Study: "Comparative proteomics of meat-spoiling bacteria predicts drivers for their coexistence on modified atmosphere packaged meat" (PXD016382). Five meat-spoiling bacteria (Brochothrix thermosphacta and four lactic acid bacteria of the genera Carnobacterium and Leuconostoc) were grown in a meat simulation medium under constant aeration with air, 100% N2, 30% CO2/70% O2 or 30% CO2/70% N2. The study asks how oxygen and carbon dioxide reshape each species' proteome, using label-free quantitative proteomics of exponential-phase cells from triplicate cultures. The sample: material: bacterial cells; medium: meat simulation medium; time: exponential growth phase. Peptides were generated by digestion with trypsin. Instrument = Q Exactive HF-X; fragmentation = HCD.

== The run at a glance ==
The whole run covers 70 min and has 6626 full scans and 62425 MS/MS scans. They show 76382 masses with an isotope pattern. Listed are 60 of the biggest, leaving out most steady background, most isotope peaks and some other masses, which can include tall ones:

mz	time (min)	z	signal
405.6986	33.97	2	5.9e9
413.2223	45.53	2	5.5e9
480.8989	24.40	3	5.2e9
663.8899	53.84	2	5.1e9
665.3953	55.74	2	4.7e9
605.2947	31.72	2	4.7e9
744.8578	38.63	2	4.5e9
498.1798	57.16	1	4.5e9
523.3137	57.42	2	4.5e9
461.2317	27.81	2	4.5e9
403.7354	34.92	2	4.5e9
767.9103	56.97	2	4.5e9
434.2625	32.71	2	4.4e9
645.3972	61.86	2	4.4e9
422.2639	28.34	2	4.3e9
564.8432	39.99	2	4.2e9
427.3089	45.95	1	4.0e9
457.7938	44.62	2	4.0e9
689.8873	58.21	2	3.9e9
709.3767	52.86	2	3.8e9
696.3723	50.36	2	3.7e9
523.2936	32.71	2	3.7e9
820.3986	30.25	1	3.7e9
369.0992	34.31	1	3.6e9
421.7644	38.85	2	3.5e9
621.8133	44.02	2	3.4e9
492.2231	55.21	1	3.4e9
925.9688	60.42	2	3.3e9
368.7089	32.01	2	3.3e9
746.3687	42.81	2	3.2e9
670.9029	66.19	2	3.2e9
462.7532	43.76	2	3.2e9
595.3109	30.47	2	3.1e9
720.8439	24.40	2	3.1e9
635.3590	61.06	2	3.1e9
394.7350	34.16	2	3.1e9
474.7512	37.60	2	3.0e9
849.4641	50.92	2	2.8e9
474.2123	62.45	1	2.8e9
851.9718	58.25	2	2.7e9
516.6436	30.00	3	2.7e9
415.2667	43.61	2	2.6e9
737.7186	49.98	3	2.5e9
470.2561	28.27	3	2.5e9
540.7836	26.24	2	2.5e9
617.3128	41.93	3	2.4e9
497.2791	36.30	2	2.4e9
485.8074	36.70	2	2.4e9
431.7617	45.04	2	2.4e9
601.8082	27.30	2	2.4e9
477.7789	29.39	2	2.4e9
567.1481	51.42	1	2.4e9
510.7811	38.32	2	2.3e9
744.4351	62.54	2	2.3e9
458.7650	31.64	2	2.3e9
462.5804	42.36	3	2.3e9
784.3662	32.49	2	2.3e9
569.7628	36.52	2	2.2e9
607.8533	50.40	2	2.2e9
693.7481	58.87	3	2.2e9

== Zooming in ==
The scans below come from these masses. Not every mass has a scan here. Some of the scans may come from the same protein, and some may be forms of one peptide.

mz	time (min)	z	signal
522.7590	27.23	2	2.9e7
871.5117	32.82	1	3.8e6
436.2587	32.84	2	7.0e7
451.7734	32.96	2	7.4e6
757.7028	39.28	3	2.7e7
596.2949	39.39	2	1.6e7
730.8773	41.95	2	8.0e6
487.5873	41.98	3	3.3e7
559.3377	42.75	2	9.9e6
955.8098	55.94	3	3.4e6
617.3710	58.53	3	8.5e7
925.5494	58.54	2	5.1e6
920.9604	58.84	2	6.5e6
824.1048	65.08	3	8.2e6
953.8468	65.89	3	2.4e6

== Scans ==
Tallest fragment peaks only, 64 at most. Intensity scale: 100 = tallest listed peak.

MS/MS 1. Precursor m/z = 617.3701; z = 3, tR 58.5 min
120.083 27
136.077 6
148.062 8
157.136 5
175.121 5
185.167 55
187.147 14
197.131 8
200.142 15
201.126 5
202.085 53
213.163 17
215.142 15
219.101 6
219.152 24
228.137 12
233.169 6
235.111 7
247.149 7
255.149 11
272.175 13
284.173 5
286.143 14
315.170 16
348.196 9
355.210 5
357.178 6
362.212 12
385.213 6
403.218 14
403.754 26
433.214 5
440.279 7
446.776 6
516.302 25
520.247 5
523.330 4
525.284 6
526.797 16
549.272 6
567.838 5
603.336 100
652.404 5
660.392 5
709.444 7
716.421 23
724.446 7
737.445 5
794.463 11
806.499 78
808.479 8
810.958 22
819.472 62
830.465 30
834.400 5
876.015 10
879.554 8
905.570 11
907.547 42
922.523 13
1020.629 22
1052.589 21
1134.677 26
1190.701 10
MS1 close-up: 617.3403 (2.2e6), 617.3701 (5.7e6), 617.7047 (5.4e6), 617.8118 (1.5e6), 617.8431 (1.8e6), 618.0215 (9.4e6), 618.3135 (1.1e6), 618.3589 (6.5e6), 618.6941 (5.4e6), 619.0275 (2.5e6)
Putative IDs:
1) VIGVRPDGLLNISLMPR - 99%
Fragment ions:
y5 603.336
y15++ 819.472
a2 185.167
b9 907.547
y7 830.465
b11 1134.677
y4 516.302
y6 716.421
y15-NH3++ 810.958
b10 1020.629
b2 213.163
int LN-CO 200.142
y3 403.218
int DGL 286.143
y2 272.175
int LN 228.137
b8 794.463
y2-NH3 255.149
y16++ 876.015
a9 879.554
b14++ 724.446
b7 737.445
y1 175.121
b11++ 567.838
int IS 201.126
Apparently also in the isolation window: SNIYAIGDIVPGLALAHK, charge 3, m/z 618.02; its peaks: b2 202.085, y2 284.173, b3 315.170, y3 355.210, b5 549.272, y7 709.444, y8 806.499, y9 905.570, y12 1190.701

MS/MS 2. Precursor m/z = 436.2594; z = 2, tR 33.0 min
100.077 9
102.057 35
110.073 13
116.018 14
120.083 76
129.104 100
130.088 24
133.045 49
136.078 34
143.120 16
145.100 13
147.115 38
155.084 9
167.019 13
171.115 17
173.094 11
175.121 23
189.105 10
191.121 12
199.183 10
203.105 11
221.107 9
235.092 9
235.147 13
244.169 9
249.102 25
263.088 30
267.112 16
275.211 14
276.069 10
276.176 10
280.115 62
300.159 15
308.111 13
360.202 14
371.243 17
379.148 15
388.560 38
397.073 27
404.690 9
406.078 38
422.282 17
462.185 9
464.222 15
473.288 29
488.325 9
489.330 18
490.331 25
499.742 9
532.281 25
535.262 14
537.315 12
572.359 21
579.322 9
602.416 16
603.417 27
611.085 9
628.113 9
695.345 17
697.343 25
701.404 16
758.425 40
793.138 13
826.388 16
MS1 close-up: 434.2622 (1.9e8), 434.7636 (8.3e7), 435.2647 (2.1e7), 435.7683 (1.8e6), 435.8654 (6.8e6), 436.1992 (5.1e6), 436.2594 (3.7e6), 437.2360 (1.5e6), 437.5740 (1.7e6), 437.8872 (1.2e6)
Putative IDs:
1) LGEVIQGR - 90%
Fragment ions:
y7 758.425
imm(E) 102.057
y4 473.288
y1 175.121
y5 572.359
b2 171.115
y6 701.404
a2 143.120
b3 300.159
y3 360.202

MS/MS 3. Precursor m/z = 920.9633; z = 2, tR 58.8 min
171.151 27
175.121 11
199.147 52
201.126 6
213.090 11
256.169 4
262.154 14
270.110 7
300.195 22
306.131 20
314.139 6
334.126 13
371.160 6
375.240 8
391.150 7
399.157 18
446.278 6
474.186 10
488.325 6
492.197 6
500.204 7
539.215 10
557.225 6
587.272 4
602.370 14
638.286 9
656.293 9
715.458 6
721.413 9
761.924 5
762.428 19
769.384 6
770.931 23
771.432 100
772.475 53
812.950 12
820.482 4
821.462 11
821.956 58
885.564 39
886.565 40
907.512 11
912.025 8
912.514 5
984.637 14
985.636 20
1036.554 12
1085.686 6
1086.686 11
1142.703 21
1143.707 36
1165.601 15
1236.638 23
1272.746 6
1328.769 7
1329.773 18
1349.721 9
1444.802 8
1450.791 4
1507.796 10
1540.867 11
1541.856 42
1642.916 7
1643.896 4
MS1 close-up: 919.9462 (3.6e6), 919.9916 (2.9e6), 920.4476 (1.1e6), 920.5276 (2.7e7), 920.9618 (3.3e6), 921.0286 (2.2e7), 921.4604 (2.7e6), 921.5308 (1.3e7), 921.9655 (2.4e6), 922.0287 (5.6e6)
Putative IDs:
1) M(ox)WGTLAEESVFQSIAR - 99%
Fragment ions:
y11 1236.638
a2 306.131
y10 1165.601
b2 334.126
y9 1036.554
y8 907.512
y1 175.121
y14 1507.796
b4-H2O 474.186
y6 721.413
y12 1349.721
b3 391.150
b4 492.197
y4 446.278
b5-H2O 587.272
y7 820.482
Apparently also in the isolation window: VVTPDGEGTVIGLNLLSR, charge 2, m/z 920.53; its peaks: b2 199.147, y2 262.154, b3 300.195, y3 375.240, y4 488.325, y5 602.370, y6 715.458, y7 772.475, y8 885.564, y9 984.637, y10 1085.686, y11 1142.703, y13 1328.769

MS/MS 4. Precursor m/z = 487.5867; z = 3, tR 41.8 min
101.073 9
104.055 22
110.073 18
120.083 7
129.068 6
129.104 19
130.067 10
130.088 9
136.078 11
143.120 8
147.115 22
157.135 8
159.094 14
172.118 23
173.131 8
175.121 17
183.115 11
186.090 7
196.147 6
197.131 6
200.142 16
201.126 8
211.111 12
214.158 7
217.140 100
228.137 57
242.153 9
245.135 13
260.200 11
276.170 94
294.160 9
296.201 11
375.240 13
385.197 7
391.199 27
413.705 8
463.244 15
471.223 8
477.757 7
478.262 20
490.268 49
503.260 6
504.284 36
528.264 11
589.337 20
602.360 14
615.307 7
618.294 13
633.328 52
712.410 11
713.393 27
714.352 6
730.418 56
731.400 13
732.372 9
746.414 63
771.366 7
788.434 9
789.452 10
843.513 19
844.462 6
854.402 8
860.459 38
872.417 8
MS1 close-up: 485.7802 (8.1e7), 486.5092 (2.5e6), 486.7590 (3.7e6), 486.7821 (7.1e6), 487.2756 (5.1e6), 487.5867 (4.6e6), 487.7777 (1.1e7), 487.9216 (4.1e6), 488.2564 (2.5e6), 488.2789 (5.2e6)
Putative IDs:
1) VGHYAWGTVVDTR - 99%
Fragment ions:
y2 276.170
y4 490.268
y3 391.199
y5 589.337
a2 129.104
imm(H) 110.073
y1 175.121
imm(W) 159.094
b5 528.264
imm(Y) 136.078
b3 294.160
b8-H2O 854.402
b8 872.417
b7 771.366
b6 714.352
Apparently also in the isolation window: INIEESIR, charge 2, m/z 487.28; its peaks: b2 228.137, y3 375.240, y4 504.284, y5 633.328, y6 746.414, y7 860.459

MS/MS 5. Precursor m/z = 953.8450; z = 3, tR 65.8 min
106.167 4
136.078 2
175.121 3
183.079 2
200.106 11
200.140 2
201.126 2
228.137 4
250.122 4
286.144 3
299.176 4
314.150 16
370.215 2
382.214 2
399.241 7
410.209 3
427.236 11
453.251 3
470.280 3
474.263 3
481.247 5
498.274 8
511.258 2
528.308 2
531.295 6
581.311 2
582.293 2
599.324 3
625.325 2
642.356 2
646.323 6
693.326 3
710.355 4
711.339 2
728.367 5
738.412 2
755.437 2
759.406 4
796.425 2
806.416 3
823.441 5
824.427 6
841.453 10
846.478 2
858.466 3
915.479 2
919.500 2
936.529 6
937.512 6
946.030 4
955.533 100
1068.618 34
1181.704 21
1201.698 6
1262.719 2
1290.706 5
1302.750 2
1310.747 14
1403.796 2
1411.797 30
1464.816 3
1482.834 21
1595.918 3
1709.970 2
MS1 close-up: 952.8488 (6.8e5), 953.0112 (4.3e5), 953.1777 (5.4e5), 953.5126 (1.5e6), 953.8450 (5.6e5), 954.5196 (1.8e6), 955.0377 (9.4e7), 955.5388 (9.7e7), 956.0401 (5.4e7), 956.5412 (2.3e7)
Putative IDs:
1) DLGVFVDIGLPDKEMVVSLDELPTEK selected as M+1 - 35%
2) QGVKVSNQILSDLSKLVSC(cam)VNEQANK selected as M+1 - 20%
3) other - 45%
Fragment ions (first sequence):
b8-H2O 841.453
b7-H2O 728.367
b3 286.144
y4 474.263
b15-H2O++ 806.416
a2 201.126
y16++ 915.479

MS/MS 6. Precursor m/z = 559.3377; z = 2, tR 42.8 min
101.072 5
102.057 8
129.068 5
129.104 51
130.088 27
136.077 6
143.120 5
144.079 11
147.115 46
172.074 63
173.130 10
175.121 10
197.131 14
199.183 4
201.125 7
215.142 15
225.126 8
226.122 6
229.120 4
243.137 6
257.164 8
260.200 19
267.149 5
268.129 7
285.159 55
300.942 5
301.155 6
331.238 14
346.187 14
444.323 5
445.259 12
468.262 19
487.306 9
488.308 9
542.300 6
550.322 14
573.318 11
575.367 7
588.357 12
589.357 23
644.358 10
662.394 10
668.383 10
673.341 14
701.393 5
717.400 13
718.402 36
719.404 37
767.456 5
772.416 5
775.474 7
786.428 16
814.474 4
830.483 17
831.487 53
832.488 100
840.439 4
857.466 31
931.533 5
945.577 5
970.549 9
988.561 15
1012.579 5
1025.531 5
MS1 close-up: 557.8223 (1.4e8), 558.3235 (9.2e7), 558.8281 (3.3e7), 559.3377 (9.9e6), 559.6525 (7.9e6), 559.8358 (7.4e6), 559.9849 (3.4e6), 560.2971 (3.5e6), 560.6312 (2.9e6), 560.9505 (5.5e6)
Putative IDs:
1) KGDQLMIAIK selected as M+1 - 99%
Fragment ions:
y1-H2O 129.104
y1 147.115
b8 857.466
y1-NH3 130.088
y2 260.200
b7 786.428
y9 988.561
y3 331.238
precursor-NH3++ 550.322
b6 673.341
b9 970.549
y5 575.367
b5 542.300
b3 301.155
imm(Q) 101.072
y4 444.323
y8 931.533
b8-NH3 840.439

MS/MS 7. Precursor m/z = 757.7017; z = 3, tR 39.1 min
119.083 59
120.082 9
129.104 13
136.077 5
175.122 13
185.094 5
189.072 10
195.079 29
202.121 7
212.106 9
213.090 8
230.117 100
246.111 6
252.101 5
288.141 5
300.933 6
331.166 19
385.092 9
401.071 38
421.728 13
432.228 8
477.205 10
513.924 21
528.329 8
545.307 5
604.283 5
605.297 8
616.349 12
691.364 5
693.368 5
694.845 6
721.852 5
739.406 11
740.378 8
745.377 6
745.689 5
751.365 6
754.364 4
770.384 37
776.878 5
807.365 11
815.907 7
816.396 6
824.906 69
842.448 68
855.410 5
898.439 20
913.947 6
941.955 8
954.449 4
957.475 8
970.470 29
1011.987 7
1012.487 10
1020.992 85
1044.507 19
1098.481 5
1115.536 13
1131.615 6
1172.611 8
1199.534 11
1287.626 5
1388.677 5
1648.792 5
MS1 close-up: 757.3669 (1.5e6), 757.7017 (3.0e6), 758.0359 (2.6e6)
Putative IDs:
1) TQTGSFPYTDKSDPEAIQER selected as M+1 - 99%
Fragment ions:
b2 230.117
y18++ 1020.992
y14++ 824.906
y7 842.448
y17++ 970.470
y15++ 898.439
b3 331.166
y9 1044.507
y7++ 421.728
y1 175.122
y5 616.349
y18-NH3++ 1012.487
int PYTD 477.205
b2-H2O 212.106
imm(F) 120.082
y8 957.475
int PYTDK 605.297
b2-NH3 213.090
y3 432.228
y16++ 941.955
y10 1172.611
a2 202.121
y18-H2O++ 1011.987
y14-H2O++ 815.907
y12++ 694.845
precursor-H2O+++ 751.365
y14-NH3++ 816.396
int TGS 246.111
b6-H2O 604.283
imm(Y) 136.077
b10 1098.481
y14 1648.792
y11 1287.626
y12 1388.677
y4 545.307

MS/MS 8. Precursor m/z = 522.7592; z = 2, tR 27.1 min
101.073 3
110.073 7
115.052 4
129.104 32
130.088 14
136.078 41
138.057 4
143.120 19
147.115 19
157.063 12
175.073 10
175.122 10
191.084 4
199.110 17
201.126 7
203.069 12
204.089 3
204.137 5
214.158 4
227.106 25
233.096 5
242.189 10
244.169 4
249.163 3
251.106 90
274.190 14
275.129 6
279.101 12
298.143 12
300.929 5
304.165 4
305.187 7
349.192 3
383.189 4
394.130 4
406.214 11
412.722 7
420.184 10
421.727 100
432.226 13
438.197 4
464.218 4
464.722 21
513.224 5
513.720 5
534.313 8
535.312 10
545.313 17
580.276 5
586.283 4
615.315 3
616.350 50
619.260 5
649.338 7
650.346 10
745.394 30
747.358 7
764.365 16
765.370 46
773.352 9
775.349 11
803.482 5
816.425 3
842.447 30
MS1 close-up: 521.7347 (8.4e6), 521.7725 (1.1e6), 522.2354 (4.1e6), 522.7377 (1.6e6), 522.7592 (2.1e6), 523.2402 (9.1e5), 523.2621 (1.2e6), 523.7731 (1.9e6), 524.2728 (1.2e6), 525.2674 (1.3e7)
Putative IDs:
1) SDPEAIQER - 99%
Fragment ions:
y7++ 421.727
y5 616.350
y6 745.394
y7 842.447
y4 545.313
y3 432.226
int PEA 298.143
b2 203.069
y1 175.122
a2 175.073
y7-H2O++ 412.722
y2 304.165
imm(Q) 101.073

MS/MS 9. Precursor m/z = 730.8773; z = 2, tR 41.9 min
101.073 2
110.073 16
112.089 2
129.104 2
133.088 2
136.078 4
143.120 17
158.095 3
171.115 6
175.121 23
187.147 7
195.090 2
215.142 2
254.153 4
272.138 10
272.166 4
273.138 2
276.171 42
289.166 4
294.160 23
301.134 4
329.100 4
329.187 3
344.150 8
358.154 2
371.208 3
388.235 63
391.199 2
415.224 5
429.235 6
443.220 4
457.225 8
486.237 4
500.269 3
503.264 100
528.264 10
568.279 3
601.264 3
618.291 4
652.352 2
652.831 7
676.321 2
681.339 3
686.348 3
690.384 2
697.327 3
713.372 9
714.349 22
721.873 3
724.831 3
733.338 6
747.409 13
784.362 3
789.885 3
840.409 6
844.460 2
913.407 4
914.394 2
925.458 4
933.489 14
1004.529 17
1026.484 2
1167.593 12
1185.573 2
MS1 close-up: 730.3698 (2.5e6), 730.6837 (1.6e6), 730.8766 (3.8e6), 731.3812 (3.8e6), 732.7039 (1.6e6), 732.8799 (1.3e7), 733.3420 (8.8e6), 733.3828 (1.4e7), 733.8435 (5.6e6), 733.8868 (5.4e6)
The same neutral mass as scan 4, in a different charge state and at about the same time. Recurring here: that scan's b3, b5, b6, y1, y2 and y3.
Putative IDs:
1) VGHYAWGTVVDTR - 99%
Fragment ions:
y2 276.171
y1 175.121
b3 294.160
b6 714.349
y9 1004.529
imm(H) 110.073
y8 933.489
y7 747.409
y10 1167.593
b5 528.264
b4 457.225
y11++ 652.831
int TVVD 415.224
int HY 301.134
imm(Y) 136.078
a5 500.269
y1-NH3 158.095
a6 686.348
precursor-H2O++ 721.873
y12++ 681.339
y3 391.199
int HY-CO 273.138
int GHY 358.154
int GH 195.090
y6 690.384
a2 129.104
imm(R-NH3) 112.089
b11 1185.573

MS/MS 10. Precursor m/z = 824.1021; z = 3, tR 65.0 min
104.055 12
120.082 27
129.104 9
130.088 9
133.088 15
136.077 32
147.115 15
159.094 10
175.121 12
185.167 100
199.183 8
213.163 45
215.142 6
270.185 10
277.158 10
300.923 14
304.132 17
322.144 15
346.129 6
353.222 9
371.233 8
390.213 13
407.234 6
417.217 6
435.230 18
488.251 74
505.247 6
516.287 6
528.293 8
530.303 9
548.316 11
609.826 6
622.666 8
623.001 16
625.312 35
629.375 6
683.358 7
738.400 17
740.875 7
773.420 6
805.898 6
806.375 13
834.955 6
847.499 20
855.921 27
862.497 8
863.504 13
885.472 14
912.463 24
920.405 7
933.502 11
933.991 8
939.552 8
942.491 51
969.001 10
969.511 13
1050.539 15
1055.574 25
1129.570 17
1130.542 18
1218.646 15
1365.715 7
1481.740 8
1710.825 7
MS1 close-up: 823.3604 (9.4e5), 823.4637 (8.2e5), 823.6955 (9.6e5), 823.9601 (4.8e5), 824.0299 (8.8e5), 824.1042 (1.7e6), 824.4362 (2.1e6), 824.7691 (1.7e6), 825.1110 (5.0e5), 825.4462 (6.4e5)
Putative IDs:
1) LVGTYLITEDFYLGFIHPSER - 99%
Fragment ions:
a2 185.167
y4 488.251
y8 942.491
b2 213.163
y5 625.312
imm(Y) 136.077
y14++ 855.921
imm(F) 120.082
y9 1055.574
y15++ 912.463
int GTYL 435.230
y19++ 1129.570
int GTY-H2O 304.132
y6 738.400
y10 1218.646
int GTY 322.144
y17++ 1050.539
y7 885.472
y16++ isotope 969.511
y1 175.121
int YL 277.158
b3 270.185
y16++ 969.001
b4-H2O 353.222
b4 371.233
y9++ 528.293
y11++ 683.358
y12++ 740.875
y14 1710.825
y11 1365.715
b6-H2O 629.375
int TED 346.129
int IT 215.142
y10++ 609.826
b5-H2O 516.287

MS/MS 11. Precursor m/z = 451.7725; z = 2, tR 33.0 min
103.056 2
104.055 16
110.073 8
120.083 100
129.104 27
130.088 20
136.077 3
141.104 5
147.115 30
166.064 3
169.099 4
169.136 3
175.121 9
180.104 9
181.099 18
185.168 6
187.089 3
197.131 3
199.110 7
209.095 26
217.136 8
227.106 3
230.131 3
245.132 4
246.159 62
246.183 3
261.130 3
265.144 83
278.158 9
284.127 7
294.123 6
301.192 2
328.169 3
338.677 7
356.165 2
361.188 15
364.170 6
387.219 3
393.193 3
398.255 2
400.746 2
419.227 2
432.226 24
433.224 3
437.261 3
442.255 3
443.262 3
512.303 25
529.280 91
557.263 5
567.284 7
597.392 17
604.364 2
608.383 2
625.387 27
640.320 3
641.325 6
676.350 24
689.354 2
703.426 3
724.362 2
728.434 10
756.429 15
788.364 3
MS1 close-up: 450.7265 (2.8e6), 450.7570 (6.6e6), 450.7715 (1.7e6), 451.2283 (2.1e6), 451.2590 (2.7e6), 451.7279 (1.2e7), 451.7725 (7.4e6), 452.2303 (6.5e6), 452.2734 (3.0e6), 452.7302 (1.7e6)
Putative IDs:
1) RALGNLMK - 98%
Fragment ions:
y1 147.115
b6 625.387
y1-H2O 129.104
b5 512.303
y1-NH3 130.088
a6 597.392
imm(M) 104.055
b7 756.429
a7 728.434
y2 278.158
precursor-NH3++ 443.262
y2-NH3 261.130
b4 398.255
Apparently also in the isolation window: EPFPADAR, charge 2, m/z 451.73; its peaks: y1 175.121, b2 227.106, y2 246.159, y3 361.188, y4 432.226, y5 529.280, y6 676.350

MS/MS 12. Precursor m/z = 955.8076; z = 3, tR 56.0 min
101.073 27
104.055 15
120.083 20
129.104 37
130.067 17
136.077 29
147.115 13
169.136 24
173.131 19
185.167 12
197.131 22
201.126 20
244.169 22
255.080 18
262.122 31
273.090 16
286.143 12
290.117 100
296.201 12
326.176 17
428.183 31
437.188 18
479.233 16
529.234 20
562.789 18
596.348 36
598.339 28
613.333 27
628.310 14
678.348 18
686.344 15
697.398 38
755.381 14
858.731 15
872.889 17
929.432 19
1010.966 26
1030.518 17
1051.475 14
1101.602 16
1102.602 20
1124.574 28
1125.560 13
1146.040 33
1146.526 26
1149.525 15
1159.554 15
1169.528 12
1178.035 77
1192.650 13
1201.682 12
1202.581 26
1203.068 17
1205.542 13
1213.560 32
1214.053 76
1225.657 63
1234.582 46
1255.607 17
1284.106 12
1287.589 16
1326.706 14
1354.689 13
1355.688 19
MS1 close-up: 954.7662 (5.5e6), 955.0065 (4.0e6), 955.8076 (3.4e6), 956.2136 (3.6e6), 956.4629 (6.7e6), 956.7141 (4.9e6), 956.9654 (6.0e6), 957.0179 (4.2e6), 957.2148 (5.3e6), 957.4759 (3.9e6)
Putative IDs:
1) LNKTETMNYQLGDPVEGFAYIAM(ox)NK selected as M+2 - 65%
2) LN(deam)KTETMNYQLGDPVEGFAYIAM(ox)NK selected as M+1 - 5%
3) other - 30%
Fragment ions (first sequence):
y1-H2O 129.104
imm(Y) 136.077
imm(Q) 101.073
imm(F) 120.083
y12 1355.688
y12++ 678.348
y9 1030.518
y4 479.233
y10 1159.554
imm(M) 104.055
y6 755.381
y1 147.115

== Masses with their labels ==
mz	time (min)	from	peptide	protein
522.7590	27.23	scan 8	SDPEAIQER	S1-like domain-containing RNA-binding protein (A0AAW9K9F3)
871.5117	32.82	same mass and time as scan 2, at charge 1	LGEVIQGR	S1-like domain-containing RNA-binding protein (A0AAW9K9F3)
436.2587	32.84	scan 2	LGEVIQGR	S1-like domain-containing RNA-binding protein (A0AAW9K9F3)
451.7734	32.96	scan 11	RALGNLMK	S1-like domain-containing RNA-binding protein (A0AAW9K9F3)
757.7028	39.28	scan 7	TQTGSFPYTDKSDPEAIQER selected as M+1	S1-like domain-containing RNA-binding protein (A0AAW9K9F3)
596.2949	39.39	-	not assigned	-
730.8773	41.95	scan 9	VGHYAWGTVVDTR	S1-like domain-containing RNA-binding protein (A0AAW9K9F3)
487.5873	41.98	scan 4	VGHYAWGTVVDTR	S1-like domain-containing RNA-binding protein (A0AAW9K9F3)
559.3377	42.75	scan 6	KGDQLMIAIK selected as M+1	S1-like domain-containing RNA-binding protein (A0AAW9K9F3)
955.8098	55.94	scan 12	LNKTETMNYQLGDPVEGFAYIAM(ox)NK selected as M+2 (uncertain)	S1-like domain-containing RNA-binding protein (A0AAW9K9F3), if the peptide is right
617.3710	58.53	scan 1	VIGVRPDGLLNISLMPR	S1-like domain-containing RNA-binding protein (A0AAW9K9F3)
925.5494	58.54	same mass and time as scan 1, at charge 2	VIGVRPDGLLNISLMPR	S1-like domain-containing RNA-binding protein (A0AAW9K9F3)
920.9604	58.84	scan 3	M(ox)WGTLAEESVFQSIAR	S1-like domain-containing RNA-binding protein (A0AAW9K9F3)
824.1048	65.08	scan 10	LVGTYLITEDFYLGFIHPSER	S1-like domain-containing RNA-binding protein (A0AAW9K9F3)
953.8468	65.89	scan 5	DLGVFVDIGLPDKEMVVSLDELPTEK selected as M+1 (only a guess)	S1-like domain-containing RNA-binding protein (A0AAW9K9F3), if the peptide is right

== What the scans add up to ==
- Scans 1, 2, 3, 4, 6, 7, 8, 9, 10 and 11: 9 peptides of S1-like domain-containing RNA-binding protein (RAK27_17415, A0AAW9K9F3). These scans cover residues 69-81, 114-123, 130-145, 166-186, 192-216, 235-254 and 264-271 of its 293 residues. Scans 5 and 12 may belong here too.